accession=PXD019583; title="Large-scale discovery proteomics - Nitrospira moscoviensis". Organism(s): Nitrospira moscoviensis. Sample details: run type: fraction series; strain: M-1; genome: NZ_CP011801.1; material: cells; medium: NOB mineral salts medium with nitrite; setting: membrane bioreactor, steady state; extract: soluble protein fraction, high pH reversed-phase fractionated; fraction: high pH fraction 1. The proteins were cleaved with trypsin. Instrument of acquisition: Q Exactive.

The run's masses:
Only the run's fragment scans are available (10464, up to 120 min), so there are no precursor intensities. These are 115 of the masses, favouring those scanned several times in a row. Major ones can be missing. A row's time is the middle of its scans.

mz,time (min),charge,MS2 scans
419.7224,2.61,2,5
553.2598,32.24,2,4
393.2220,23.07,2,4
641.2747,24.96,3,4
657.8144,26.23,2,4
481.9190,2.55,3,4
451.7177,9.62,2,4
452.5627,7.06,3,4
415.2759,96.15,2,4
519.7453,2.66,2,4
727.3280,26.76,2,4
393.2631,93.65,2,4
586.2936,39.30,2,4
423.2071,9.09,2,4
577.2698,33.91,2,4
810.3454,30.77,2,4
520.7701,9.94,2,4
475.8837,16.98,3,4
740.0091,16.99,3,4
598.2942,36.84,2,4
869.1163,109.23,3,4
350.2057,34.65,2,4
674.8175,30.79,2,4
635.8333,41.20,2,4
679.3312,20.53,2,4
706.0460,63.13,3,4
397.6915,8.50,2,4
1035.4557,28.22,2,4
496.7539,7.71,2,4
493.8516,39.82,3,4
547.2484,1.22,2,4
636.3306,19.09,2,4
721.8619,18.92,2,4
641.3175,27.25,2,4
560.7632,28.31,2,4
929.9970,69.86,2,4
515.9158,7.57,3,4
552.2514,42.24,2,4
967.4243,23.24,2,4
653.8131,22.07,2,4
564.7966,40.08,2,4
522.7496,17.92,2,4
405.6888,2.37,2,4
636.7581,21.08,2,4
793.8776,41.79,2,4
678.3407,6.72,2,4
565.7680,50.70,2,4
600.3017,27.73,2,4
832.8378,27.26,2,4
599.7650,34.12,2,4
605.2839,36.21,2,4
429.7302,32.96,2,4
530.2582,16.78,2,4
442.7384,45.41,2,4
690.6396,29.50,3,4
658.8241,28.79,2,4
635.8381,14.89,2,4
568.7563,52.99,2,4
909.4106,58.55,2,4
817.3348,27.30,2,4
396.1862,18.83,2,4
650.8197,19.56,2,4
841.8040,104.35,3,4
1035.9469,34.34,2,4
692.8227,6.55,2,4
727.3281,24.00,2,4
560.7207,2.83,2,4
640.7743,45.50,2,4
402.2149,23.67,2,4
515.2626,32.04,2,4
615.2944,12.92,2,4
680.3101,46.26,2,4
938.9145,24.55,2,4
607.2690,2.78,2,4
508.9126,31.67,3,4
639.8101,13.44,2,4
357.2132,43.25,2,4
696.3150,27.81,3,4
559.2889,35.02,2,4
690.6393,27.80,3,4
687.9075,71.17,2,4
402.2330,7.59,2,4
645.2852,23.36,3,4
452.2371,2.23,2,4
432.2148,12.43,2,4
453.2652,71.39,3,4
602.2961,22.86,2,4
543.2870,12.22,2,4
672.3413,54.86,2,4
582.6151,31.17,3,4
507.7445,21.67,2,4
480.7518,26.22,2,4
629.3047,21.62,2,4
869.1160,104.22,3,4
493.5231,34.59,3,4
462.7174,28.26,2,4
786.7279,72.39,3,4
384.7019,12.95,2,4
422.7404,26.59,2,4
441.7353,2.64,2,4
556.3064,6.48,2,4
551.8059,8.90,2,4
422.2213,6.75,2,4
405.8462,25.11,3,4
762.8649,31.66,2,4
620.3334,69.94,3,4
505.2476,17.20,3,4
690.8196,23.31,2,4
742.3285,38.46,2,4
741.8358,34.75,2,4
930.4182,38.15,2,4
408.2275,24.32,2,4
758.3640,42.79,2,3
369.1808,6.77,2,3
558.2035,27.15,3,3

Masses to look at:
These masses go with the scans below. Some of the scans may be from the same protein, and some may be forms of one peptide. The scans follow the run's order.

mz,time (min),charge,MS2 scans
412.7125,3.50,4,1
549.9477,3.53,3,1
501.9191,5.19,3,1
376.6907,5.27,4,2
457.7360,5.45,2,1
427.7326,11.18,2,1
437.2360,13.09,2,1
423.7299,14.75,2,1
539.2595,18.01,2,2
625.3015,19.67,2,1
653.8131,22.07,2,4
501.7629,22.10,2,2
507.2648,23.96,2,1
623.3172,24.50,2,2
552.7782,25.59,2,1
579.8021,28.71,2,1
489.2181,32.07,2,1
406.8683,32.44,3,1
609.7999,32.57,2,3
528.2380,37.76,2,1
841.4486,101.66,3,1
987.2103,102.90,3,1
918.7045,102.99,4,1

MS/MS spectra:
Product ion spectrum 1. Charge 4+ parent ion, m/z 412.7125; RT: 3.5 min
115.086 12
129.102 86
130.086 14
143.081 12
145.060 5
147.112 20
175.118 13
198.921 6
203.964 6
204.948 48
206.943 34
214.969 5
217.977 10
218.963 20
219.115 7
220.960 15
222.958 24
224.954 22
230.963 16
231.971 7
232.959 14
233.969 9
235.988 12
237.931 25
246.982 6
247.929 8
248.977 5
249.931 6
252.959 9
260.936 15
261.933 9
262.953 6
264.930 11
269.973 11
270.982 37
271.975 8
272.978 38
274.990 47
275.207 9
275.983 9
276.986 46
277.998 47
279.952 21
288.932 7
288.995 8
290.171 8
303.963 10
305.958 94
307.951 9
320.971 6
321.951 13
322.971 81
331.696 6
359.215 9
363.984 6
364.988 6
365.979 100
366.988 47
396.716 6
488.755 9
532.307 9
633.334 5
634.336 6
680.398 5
Marked peaks: y1 147.11; y2 275.21; y5 532.31; y7(2+) 359.22; y10(2+) 488.76; y1-H2O 129.10; y1-NH3 130.09; a2 219.12; p-CH4SO(4+) 396.72
Hits:
1) M(+15.99)VKPAESGDGKDAAKK [90%]
Protein: ATP-dependent Clp protease proteolytic subunit (clpP, A0A0K2G6Z7)

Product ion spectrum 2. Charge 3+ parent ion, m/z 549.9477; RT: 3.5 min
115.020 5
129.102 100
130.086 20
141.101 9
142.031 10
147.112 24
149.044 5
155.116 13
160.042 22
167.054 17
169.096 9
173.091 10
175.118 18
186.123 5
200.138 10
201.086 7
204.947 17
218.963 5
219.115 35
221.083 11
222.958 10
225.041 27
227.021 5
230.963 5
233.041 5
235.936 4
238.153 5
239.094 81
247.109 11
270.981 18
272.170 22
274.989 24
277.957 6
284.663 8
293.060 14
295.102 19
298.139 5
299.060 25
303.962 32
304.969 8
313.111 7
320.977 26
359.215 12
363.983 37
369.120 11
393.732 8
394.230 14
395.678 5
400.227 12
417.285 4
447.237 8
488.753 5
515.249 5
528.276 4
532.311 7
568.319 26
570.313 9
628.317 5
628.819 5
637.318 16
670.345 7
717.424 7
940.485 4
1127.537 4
The same neutral mass as scan 1, in a different charge state and at about the same time. Shared peaks include that scan's y1, y5, y7(2+) and y10(2+).
Marked peaks: y1 147.11; y4 417.29; y5 532.31; y7 717.42; y7(2+) 359.22; y10(2+) 488.75; y13(2+) 637.32; b2 247.11; y1-H2O 129.10; y1-NH3 130.09; y13-H2O(2+) 628.32; a2 219.12; y13-H2O(2+) 13C 628.82
Hits:
1) M(+15.99)VKPAESGDGKDAAKK [90%]
Protein: ATP-dependent Clp protease proteolytic subunit (clpP, A0A0K2G6Z7)

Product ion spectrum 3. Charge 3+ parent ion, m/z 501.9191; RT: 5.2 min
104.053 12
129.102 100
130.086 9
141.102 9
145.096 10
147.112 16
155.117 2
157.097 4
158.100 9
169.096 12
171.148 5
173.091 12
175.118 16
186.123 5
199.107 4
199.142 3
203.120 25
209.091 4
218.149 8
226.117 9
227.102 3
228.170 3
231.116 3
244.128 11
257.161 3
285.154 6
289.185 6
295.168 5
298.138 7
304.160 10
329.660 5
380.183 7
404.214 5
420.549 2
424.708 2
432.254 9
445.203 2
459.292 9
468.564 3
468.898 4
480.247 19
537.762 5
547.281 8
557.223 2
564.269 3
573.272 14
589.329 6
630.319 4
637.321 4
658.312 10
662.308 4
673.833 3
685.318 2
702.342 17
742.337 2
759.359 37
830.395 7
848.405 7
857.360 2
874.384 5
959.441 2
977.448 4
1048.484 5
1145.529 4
Marked peaks: y1 147.11; y2 218.15; y3 289.19; y3(2+) 145.10; y4 404.21; y6 589.33; y6(2+) 295.17; y9 848.41; y9(2+) 424.71; y10 977.45; y11 1048.48; y12 1145.53; y12(2+) 573.27; y13(2+) 637.32; b2 231.12; y1-H2O 129.10; y1-NH3 130.09; y9-H2O 830.40; y10-H2O 959.44; y12-H2O(2+) 564.27; a2 203.12; int(PAE) 298.14; immonium M 104.05
Hits:
1) MVKPAESGDGKDAAK [99%]
Protein: ATP-dependent Clp protease proteolytic subunit (clpP, A0A0K2G6Z7)

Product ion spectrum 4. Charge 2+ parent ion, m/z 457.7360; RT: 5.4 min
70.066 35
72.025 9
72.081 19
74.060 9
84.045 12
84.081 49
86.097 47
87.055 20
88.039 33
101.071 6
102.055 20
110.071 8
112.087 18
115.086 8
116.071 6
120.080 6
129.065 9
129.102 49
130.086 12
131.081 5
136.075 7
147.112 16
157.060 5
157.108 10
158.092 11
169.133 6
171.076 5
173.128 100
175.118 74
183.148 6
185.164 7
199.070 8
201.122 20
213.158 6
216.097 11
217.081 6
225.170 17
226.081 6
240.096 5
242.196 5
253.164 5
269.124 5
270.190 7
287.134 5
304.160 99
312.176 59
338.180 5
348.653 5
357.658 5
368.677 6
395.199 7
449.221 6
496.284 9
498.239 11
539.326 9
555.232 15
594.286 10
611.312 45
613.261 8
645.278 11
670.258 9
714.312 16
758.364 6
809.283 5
Marked peaks: y1 175.12; y2 304.16; y5 645.28; y6 758.36; b2 270.19; b4 496.28; b5 611.31; y1-H2O 157.11; y1-NH3 158.09; y2-NH3 287.13; b2-NH3 253.16; b5-NH3 594.29; a2 242.20; p-NH3(2+) 449.22; immonium P 70.07; immonium E-H2O 84.05; immonium L/I 86.10; immonium D 88.04; immonium E 102.06; immonium R-NH3 112.09
Hits:
1) RLPEDER [98%]
Protein: Chlorite dismutase (cld2, A0A0K2GDB5)

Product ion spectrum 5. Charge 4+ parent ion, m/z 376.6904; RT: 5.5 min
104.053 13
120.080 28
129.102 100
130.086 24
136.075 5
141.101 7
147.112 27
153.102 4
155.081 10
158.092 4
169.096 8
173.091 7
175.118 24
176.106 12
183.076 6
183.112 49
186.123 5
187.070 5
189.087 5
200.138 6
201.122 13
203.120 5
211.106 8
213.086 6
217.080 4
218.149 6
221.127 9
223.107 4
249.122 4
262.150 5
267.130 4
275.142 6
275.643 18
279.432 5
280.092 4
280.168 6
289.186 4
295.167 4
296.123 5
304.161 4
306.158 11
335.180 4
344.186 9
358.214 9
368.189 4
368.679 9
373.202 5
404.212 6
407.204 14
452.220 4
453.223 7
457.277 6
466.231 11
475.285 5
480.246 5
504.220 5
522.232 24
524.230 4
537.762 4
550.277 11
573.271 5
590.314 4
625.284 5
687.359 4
The same neutral mass as scan 3, in a different charge state and at about the same time. Recurring here: scan 3's y1, y2, y3, y4, y6(2+) and y12(2+).
Marked peaks: y1 147.11; y2 218.15; y3 289.19; y4 404.21; y6(2+) 295.17; y12(2+) 573.27; y1-H2O 129.10; y1-NH3 130.09; y2-H2O 200.14; y2-NH3 201.12; a2 203.12; immonium M 104.05
Hits:
1) MVKPAESGDGKDAAK [90%]
Protein: ATP-dependent Clp protease proteolytic subunit (clpP, A0A0K2G6Z7)

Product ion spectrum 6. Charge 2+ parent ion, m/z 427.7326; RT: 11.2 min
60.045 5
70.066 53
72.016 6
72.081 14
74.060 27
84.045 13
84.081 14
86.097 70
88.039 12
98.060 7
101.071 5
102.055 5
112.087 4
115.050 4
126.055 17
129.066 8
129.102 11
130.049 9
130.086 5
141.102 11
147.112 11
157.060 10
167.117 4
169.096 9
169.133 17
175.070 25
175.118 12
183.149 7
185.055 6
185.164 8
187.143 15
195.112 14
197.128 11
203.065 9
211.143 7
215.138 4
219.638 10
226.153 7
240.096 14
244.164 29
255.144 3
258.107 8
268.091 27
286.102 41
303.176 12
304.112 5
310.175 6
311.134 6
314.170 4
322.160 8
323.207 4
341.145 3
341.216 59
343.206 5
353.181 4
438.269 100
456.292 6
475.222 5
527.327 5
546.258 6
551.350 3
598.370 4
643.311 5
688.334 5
Marked peaks: y1 147.11; y2 244.16; y3 341.22; y4 438.27; y4(2+) 219.64; y5 551.35; b2 203.07; b3 304.11; y1-H2O 129.10; y1-NH3 130.09; y2-H2O 226.15; y3-H2O 323.21; b2-H2O 185.06; b3-H2O 286.10; a1 88.04; a2 175.07; int(PP-CO) 167.12; int(IP-CO) 183.15; int(TI-CO) 187.14; int(PP) 195.11; int(TI-H2O) 197.13; int(IP) 211.14; int(TI) 215.14; immonium S 60.05; immonium P 70.07; immonium T 74.06; immonium K-NH3 84.08; immonium L/I 86.10
Hits:
1) DSTIPPPK [99%]
Protein: Putative Aminomethyltransferase, glycine cleavage system T protein (NITMOv2_0944, A0A0K2G8U3)

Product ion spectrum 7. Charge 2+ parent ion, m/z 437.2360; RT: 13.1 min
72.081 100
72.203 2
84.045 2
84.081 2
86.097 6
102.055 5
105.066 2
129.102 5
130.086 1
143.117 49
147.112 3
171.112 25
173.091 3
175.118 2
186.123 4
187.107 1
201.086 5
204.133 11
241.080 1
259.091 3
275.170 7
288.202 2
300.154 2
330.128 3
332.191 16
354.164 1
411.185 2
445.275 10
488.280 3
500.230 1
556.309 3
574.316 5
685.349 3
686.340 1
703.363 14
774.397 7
Marked peaks: y1 147.11; y2 204.13; y3 275.17; y4 332.19; y5 445.28; y6 574.32; y7 703.36; y8 774.40; b2 171.11; b3 300.15; y1-H2O 129.10; y1-NH3 130.09; y2-H2O 186.12; y2-NH3 187.11; y6-H2O 556.31; y7-H2O 685.35; b4-H2O 411.19; a2 143.12; int(AE-CO) 173.09; int(AE) 201.09; int(EE-H2O) 241.08; int(EE) 259.09; int(AEE) 330.13; immonium V 72.08; immonium E-H2O 84.05; immonium K-NH3 84.08; immonium L/I 86.10; immonium E 102.06
Hits:
1) VAEELGAGK [99%]
Protein: cysteine synthase (cysK, A0A0K2GDY0)

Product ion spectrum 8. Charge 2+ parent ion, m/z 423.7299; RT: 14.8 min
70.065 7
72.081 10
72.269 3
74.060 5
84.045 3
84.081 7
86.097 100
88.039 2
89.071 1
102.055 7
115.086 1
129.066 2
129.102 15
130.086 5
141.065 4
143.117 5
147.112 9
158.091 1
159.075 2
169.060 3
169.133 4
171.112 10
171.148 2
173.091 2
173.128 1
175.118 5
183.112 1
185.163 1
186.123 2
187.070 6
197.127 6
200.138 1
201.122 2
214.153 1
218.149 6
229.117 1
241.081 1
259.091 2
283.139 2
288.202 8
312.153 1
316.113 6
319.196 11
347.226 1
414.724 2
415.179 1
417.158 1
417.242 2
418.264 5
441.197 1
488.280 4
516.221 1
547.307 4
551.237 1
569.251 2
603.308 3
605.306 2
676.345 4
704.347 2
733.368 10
Marked peaks: y1 147.11; y2 218.15; y3 319.20; y4 418.26; y5 547.31; y6 676.35; y7 733.37; b2 171.11; y1-H2O 129.10; y1-NH3 130.09; y2-H2O 200.14; y2-NH3 201.12; a2 143.12; p-H2O(2+) 414.72; int(GE-CO) 159.08; int(GE-H2O) 169.06; int(TA) 173.09; int(GE) 187.07; int(EV) 229.12; int(EE-H2O) 241.08; int(EE) 259.09; int(GEE) 316.11; int(GEEV) 415.18; immonium V 72.08; immonium T 74.06; immonium E-H2O 84.05; immonium K-NH3 84.08; immonium L/I 86.10; immonium E 102.06
Hits:
1) LGEEVTAK [99%]
Protein: Small ribosomal subunit protein bS1 (rpsA, A0A0K2G782)

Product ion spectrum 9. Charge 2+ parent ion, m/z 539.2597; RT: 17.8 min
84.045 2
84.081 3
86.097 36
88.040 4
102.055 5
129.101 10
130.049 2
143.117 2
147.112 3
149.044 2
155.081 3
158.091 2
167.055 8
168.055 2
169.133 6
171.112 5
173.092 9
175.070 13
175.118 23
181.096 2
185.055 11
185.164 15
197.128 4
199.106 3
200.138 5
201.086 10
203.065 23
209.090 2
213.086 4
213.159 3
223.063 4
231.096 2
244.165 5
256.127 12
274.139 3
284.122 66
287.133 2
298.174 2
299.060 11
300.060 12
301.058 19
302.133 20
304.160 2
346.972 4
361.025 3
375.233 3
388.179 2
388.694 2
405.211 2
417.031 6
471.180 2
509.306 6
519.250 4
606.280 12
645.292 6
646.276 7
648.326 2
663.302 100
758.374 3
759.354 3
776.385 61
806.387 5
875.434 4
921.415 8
Marked peaks: y1 175.12; y2 304.16; y3 405.21; y4 519.25; y5 606.28; y6 663.30; y7 776.39; y7(2+) 388.69; b2 203.07; b3 302.13; y1-NH3 158.09; y2-NH3 287.13; y3-NH3 388.18; y6-H2O 645.29; y6-NH3 646.28; y7-H2O 758.37; y7-NH3 759.35; b2-H2O 185.06; b3-H2O 284.12; a1 88.04; a2 175.07; a3 274.14; int(IG-CO) 143.12; int(IG) 171.11; int(VI-CO) 185.16; int(TE-H2O) 213.09; int(VI) 213.16; int(TE) 231.10; immonium E-H2O 84.05; immonium L/I 86.10; immonium E 102.06
Hits:
1) DSVIGSNTER [99%]
Protein: Putative Universal stress protein UspA (Modular protein) (NITMOv2_0498, A0A0K2G7V8)

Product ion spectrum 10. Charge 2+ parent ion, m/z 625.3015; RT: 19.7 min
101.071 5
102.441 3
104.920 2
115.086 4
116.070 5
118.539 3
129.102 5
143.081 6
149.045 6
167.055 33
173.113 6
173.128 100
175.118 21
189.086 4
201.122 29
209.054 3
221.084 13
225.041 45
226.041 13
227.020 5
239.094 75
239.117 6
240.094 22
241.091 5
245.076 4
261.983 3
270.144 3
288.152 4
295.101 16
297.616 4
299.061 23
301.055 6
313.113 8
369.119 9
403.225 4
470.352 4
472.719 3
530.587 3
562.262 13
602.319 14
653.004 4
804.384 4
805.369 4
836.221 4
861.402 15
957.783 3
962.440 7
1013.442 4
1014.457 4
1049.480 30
Marked peaks: y1 175.12; y3 403.23; y5 602.32; y7 804.38; y8 861.40; y9 962.44; y10 1049.48; b2 201.12; b3 288.15; y9-H2O(2+) 472.72; b3-H2O 270.14; a2 173.13; immonium Q 101.07
Hits:
1) TVSTGSDAQLDR [99%]
Protein: Small ribosomal subunit protein bS1 (rpsA, A0A0K2G782)

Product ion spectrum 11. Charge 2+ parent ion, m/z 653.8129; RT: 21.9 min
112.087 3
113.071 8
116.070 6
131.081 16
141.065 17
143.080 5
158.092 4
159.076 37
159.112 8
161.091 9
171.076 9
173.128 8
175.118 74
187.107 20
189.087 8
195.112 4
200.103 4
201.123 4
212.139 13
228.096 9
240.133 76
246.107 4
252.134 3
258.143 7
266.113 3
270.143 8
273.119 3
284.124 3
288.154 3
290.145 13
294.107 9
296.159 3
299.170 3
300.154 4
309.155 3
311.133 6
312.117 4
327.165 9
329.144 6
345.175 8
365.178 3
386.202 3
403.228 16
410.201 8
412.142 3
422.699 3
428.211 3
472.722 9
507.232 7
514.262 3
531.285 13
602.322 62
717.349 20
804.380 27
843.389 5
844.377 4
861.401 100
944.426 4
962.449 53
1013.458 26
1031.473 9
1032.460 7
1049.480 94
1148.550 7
Compared with scan 10, this peptide measures about 57.02 Da heavier. Recurring here: scan 10's y1, y3, y5, y7, y8, y9 and y10. Moved by the same mass: scan 10's b2 to 258.14 (b3 here), b3 to 345.18 (b4 here).
Marked peaks: y1 175.12; y2 290.15; y3 403.23; y4 531.29; y5 602.32; y6 717.35; y7 804.38; y8 861.40; y9 962.45; y10 1049.48; y11 1148.55; b2 159.08; b3 258.14; b4 345.18; y1-NH3 158.09; y2-NH3 273.12; y3-NH3 386.20; y4-NH3 514.26; y8-H2O 843.39; y8-NH3 844.38; y9-H2O(2+) 472.72; y10-H2O 1031.47; y10-NH3 1032.46; b2-H2O 141.07; b3-H2O 240.13; b4-H2O 327.17; b5-H2O 428.21; a2 131.08; int(VS-CO) 159.11; int(ST-CO) 161.09; int(ST-H2O) 171.08; int(TV-CO) 173.13; int(VS) 187.11; int(ST) 189.09; int(AQ) 200.10; int(TV) 201.12; int(STG-H2O) 228.10; int(STG) 246.11; int(TVS-H2O) 270.14; int(TVS) 288.15; immonium R-NH3 112.09
Hits:
1) GTVSTGSDAQLDR [99%]
Protein: Small ribosomal subunit protein bS1 (rpsA, A0A0K2G782)

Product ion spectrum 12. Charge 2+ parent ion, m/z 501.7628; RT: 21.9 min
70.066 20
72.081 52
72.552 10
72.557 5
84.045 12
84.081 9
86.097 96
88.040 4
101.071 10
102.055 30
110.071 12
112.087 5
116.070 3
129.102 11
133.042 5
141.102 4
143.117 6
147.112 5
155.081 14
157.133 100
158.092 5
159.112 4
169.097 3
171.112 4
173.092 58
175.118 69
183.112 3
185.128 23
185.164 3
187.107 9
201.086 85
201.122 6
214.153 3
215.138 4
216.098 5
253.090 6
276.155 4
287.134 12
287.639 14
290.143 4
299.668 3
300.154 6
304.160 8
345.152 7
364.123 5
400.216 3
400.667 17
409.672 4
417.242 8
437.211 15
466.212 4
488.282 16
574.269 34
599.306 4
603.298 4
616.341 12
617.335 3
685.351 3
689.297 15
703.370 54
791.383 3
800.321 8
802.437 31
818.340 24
Marked peaks: y1 175.12; y2 304.16; y3 417.24; y4 488.28; y5 616.34; y6 703.37; y7 802.44; b2 201.09; b3 300.15; y1-NH3 158.09; y2-NH3 287.13; y3-NH3 400.22; y5-NH3 599.31; y5-H2O(2+) 299.67; a2 173.09; int(AL-CO) 157.13; int(VS-CO) 159.11; int(VS-H2O) 169.10; int(AL) 185.13; int(VS) 187.11; int(SQ) 216.10; immonium V 72.08; immonium E-H2O 84.05; immonium L/I 86.10; immonium Q 101.07; immonium E 102.06; immonium R-NH3 112.09
Hits:
1) AEVSQALER [99%]
Protein: Trehalose synthase (treT, A0A0K2GH21)

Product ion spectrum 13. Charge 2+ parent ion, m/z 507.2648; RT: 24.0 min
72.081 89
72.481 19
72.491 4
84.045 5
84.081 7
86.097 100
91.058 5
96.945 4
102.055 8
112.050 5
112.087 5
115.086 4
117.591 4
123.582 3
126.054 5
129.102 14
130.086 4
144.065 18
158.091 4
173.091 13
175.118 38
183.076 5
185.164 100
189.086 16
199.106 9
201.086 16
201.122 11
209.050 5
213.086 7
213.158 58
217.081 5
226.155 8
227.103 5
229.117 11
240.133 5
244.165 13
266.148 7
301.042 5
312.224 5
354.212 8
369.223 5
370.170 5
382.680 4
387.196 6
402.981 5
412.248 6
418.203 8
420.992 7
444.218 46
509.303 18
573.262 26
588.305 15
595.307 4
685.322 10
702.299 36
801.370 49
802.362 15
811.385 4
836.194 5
Marked peaks: y1 175.12; y3 387.20; y4 444.22; y5 573.26; y6 702.30; y7 801.37; b2 213.16; b3 312.22; y1-NH3 158.09; y3-NH3 370.17; a2 185.16; int(VE-CO) 201.12; int(PD) 213.09; int(VE) 229.12; immonium V 72.08; immonium E-H2O 84.05; immonium L/I 86.10; immonium E 102.06; immonium R-NH3 112.09
Hits:
1) VLVEEGPDR [99%]
Protein: L-aspartate oxidase (nadB, A0A0K2GI08)

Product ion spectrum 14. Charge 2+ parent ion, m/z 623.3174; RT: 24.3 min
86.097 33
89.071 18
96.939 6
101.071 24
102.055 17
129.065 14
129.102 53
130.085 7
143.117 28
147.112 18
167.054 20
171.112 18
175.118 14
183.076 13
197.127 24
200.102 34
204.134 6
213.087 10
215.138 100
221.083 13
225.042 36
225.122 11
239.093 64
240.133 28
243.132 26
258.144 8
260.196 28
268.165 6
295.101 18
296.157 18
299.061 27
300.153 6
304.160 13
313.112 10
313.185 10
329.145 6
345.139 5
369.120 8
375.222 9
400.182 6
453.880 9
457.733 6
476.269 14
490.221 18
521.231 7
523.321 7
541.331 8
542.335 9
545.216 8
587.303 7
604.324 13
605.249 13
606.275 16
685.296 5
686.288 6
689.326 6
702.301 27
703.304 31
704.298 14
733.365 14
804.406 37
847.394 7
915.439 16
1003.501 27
Marked peaks: y1 147.11; y2 260.20; y3 375.22; y4 476.27; y5 604.32; y6 733.37; y7 804.41; y9 1003.50; b2 243.13; y1-H2O 129.10; y1-NH3 130.09; y5-NH3 587.30; y8-NH3 915.44; y8-H2O(2+) 457.73; b2-H2O 225.12; b3-H2O 296.16; a1 102.06; a2 215.14; int(IAQ) 313.19; int(QAE) 329.15; int(QTD) 345.14; int(AQAE) 400.18; immonium L/I 86.10; immonium Q 101.07
Hits:
1) EIAQAEQTDIK [99%]
Protein: Putative Universal stress protein UspA (Modular protein) (NITMOv2_0498, A0A0K2G7V8)

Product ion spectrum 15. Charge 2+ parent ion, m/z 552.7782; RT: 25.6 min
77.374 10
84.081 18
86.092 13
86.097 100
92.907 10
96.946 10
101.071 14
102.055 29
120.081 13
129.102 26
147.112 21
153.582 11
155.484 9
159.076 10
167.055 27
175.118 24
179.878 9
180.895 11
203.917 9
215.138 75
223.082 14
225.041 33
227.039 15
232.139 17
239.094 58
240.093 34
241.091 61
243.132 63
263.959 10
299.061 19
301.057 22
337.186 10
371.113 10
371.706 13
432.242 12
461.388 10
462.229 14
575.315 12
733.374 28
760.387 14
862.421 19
Marked peaks: y1 175.12; y2 232.14; y4 462.23; y5 575.32; y7 733.37; y8 862.42; b2 243.13; a2 215.14; immonium L/I 86.10; immonium E 102.06
Hits:
1) LEEGTITEGR [99%]
Protein: Small ribosomal subunit protein bS1 (rpsA, A0A0K2G782)

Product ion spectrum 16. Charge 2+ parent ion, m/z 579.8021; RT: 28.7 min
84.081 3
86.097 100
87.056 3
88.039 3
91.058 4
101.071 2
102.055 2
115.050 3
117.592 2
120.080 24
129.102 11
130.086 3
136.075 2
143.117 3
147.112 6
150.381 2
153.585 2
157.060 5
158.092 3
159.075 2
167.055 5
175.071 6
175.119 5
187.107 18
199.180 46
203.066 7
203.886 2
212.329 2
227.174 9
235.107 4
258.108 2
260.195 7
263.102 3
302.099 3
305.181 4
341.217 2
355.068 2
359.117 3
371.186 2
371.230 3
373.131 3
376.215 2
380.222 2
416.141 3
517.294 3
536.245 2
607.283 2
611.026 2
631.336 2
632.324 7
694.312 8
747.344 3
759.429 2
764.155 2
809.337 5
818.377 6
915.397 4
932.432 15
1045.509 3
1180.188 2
Marked peaks: y1 147.11; y2 260.20; y4 517.29; y5 632.32; y6 747.34; y7 818.38; y8 932.43; y9 1045.51; b2 227.17; b3 341.22; y1-H2O 129.10; y1-NH3 130.09; y3-H2O 371.23; y8-NH3 915.40; a2 199.18; int(QE) 258.11; int(ADD) 302.10; int(DDQ) 359.12; int(DQE) 373.13; int(NADD) 416.14; immonium K-NH3 84.08; immonium L/I 86.10; immonium N 87.06; immonium D 88.04; immonium Q 101.07; immonium E 102.06
Hits:
1) IINADDQELK [99%]
Protein: Putative Outer membrane chaperone Skp (NITMOv2_3538, A0A0K2GG53)

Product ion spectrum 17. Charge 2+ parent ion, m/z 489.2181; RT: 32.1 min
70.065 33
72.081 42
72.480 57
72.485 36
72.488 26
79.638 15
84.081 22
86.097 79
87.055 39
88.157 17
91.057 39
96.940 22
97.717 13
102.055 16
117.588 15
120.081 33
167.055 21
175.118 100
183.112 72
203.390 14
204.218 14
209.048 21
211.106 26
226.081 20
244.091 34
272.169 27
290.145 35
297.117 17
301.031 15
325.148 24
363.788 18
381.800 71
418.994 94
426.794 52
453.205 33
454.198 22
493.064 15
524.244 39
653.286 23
Marked peaks: y1 175.12; y2 290.15; y3 453.21; y4 524.24; y5 653.29; b2 211.11; b3 325.15; a2 183.11; immonium V 72.08; immonium N 87.06; immonium E 102.06
Hits:
1) (-17.03)-QVNEAYDR [99%]
Protein: Alcohol dehydrogenase, NADP-dependent (adhC, A0A0K2GIJ3)

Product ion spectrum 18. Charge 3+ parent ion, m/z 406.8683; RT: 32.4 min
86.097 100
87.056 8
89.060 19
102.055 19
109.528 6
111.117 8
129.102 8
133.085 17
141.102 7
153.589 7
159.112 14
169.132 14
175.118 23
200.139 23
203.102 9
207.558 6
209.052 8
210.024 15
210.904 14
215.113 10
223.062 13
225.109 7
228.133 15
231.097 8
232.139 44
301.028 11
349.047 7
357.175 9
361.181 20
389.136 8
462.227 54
Compared with scan 15, this peptide measures about 114.04 Da heavier. Shared peaks include that scan's y1, y2 and y4. Moved by the same mass: that scan's b2 to 357.18 (b3 here).
Marked peaks: y1 175.12; y2 232.14; y3 361.18; y4 462.23; b2 228.13; b3 357.18; y2-NH3 215.11; a1 87.06; a2 200.14; int(TE-CO) 203.10; int(TE) 231.10; immonium L/I 86.10; immonium E 102.06
Hits:
1) NLEEGTITEGR [99%]
Protein: Small ribosomal subunit protein bS1 (rpsA, A0A0K2G782)

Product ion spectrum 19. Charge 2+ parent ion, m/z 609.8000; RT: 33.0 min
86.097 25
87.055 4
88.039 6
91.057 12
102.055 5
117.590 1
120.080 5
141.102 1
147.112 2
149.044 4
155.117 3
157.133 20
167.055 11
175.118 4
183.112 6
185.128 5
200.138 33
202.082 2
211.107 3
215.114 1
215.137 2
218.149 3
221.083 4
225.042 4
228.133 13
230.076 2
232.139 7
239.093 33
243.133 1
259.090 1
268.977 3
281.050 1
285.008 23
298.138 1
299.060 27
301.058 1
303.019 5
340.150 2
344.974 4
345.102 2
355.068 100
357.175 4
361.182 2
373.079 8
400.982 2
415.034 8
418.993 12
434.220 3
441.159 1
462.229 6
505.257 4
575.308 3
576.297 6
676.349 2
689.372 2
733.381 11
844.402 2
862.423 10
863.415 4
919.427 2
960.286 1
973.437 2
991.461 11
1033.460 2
Same neutral mass as scan 18, at another charge. Recurring here: scan 18's b2, b3, y1, y2, y3 and y4.
Marked peaks: y1 175.12; y2 232.14; y3 361.18; y4 462.23; y5 575.31; y7 733.38; y8 862.42; y9 991.46; b2 228.13; b3 357.18; y2-NH3 215.11; y8-H2O 844.40; b2-NH3 211.11; b3-NH3 340.15; a1 87.06; a2 200.14; immonium L/I 86.10; immonium E 102.06
Hits:
1) NLEEGTITEGR [99%]
Protein: Small ribosomal subunit protein bS1 (rpsA, A0A0K2G782)

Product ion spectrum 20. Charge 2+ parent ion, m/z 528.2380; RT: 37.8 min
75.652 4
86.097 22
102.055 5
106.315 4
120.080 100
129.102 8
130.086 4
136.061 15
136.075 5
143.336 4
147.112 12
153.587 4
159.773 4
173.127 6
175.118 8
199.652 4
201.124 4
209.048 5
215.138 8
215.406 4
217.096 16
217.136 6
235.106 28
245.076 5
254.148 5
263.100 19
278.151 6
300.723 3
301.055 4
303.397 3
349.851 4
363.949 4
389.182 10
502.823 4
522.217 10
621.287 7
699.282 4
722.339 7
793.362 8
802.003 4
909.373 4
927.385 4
Marked peaks: y1 147.11; y2 278.15; y4 522.22; y5 621.29; y6 722.34; y7 793.36; b2 263.10; b8 909.37; y1-H2O 129.10; y1-NH3 130.09; y3-H2O 389.18; a2 235.11; int(TV-CO) 173.13; int(TV) 201.12; int(DE) 245.08; immonium E 102.06; immonium F 120.08
Hits:
1) FDATVDEMK [99%]
Protein: Putative Oxidoreductase, GFO/IDH/MOCA family (NITMOv2_2240, A0A0K2GCG9)

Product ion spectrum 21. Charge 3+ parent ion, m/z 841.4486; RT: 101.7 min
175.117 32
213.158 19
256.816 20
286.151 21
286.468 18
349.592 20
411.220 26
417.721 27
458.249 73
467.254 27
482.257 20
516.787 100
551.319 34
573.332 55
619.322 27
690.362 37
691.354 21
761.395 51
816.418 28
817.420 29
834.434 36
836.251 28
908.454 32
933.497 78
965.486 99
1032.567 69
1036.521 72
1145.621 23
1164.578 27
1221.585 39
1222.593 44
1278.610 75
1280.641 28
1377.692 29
Marked peaks: y1 175.12; y5 619.32; y6 690.36; y7 761.40; y8 908.45; y9 965.49; y10 1036.52; y12 1164.58; y13 1221.59; y14 1278.61; y15 1377.69; b4 411.22; b5 482.26; b9 834.43; b10 933.50; b11 1032.57; b9-H2O 816.42; int(VI) 213.16; int(PPASVV) 551.32; b9-H2O 13C 817.42; y13 13C 1222.59
Hits:
1) APLEAPPASVVIVGGGAAGFAAAEMLR [98%]
Protein: Ferredoxin--NAD(+) reductase (NITMOv2_1384, A0A0K2GA10)

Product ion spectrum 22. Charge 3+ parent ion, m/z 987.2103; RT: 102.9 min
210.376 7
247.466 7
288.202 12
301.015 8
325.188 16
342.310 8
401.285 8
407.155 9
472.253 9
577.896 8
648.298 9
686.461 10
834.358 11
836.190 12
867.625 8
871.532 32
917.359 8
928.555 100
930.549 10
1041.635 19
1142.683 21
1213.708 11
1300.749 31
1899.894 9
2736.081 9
Marked peaks: y2 288.20; y3 401.29; y8 871.53; y9 928.56; y10 1041.64; y11 1142.68; y13 1300.75; b7 648.30; b9 834.36; int(PIN) 325.19; int(FGSD) 407.16; int(PINF) 472.25
Hits:
1) AAFGSDVADLKPINFISATIGGQTALIIR [90%]
Protein: Putative Aminomethyltransferase, glycine cleavage system T protein (NITMOv2_0944, A0A0K2G8U3)

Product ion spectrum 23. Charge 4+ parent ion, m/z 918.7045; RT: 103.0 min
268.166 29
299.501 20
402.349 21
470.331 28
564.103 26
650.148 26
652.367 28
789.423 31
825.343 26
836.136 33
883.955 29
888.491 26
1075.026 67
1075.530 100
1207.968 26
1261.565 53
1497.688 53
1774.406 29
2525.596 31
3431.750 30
Marked peaks: y10 1261.57; y12 1497.69; y19(2+) 1075.03; b3-H2O 268.17; y19(2+) 13C 1075.53
Hits:
1) VVSLTDYGAFVELEPGVEGLVHVSEMSWTHEVR [60%]
Protein: Small ribosomal subunit protein bS1 (rpsA, A0A0K2G782), if the peptide is right

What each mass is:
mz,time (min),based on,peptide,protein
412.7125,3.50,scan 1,M(+15.99)VKPAESGDGKDAAKK,clpP
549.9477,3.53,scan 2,M(+15.99)VKPAESGDGKDAAKK,clpP
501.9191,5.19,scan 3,MVKPAESGDGKDAAK,clpP
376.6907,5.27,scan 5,MVKPAESGDGKDAAK,clpP
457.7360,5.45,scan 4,RLPEDER,cld2
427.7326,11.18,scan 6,DSTIPPPK,"Putative Aminomethyltransferase, glycine cleavage system T protein (A0A0K2G8U3)"
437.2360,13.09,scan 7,VAEELGAGK,cysK
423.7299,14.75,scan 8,LGEEVTAK,rpsA
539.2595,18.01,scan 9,DSVIGSNTER,Putative Universal stress protein UspA (Modular protein) (A0A0K2G7V8)
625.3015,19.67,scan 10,TVSTGSDAQLDR,rpsA
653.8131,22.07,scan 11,GTVSTGSDAQLDR,rpsA
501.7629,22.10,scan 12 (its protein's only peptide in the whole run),AEVSQALER,treT (rests on one peptide)
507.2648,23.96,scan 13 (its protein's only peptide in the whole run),VLVEEGPDR,nadB (rests on one peptide)
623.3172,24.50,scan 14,EIAQAEQTDIK,Putative Universal stress protein UspA (Modular protein) (A0A0K2G7V8)
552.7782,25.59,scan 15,LEEGTITEGR,rpsA
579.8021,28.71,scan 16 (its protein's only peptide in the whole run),IINADDQELK,Putative Outer membrane chaperone Skp (A0A0K2GG53) (rests on one peptide)
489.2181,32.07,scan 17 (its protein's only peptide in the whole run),(-17.03)-QVNEAYDR,adhC (rests on one peptide)
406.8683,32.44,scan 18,NLEEGTITEGR,rpsA
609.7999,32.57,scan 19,NLEEGTITEGR,rpsA
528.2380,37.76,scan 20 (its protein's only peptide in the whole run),FDATVDEMK,"Putative Oxidoreductase, GFO/IDH/MOCA family (A0A0K2GCG9) (rests on one peptide)"
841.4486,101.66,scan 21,APLEAPPASVVIVGGGAAGFAAAEMLR,Ferredoxin--NAD(+) reductase (A0A0K2GA10)
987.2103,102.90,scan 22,AAFGSDVADLKPINFISATIGGQTALIIR,"Putative Aminomethyltransferase, glycine cleavage system T protein (A0A0K2G8U3)"
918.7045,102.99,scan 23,VVSLTDYGAFVELEPGVEGLVHVSEMSWTHEVR (uncertain),"rpsA, if the peptide is right"

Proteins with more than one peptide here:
- Scans 1, 2, 3 and 5: 2 peptides of ATP-dependent Clp protease proteolytic subunit (clpP, A0A0K2G6Z7). These scans cover residues 195-210 of its 210 residues.
- Scans 6 and 22: 2 peptides of Putative Aminomethyltransferase, glycine cleavage system T protein (NITMOv2_0944, A0A0K2G8U3). These scans cover residues 171-199 and 306-313 of its 373 residues.
- Scans 8, 10, 11, 15, 18 and 19: 5 peptides of Small ribosomal subunit protein bS1 (rpsA, A0A0K2G782). These scans cover residues 2-14, 27-37 and 506-513 of its 569 residues. Scan 23 may belong here too.
- Scans 9 and 14: 2 peptides of Putative Universal stress protein UspA (Modular protein) (NITMOv2_0498, A0A0K2G7V8). These scans cover residues 139-148 and 260-270 of its 701 residues.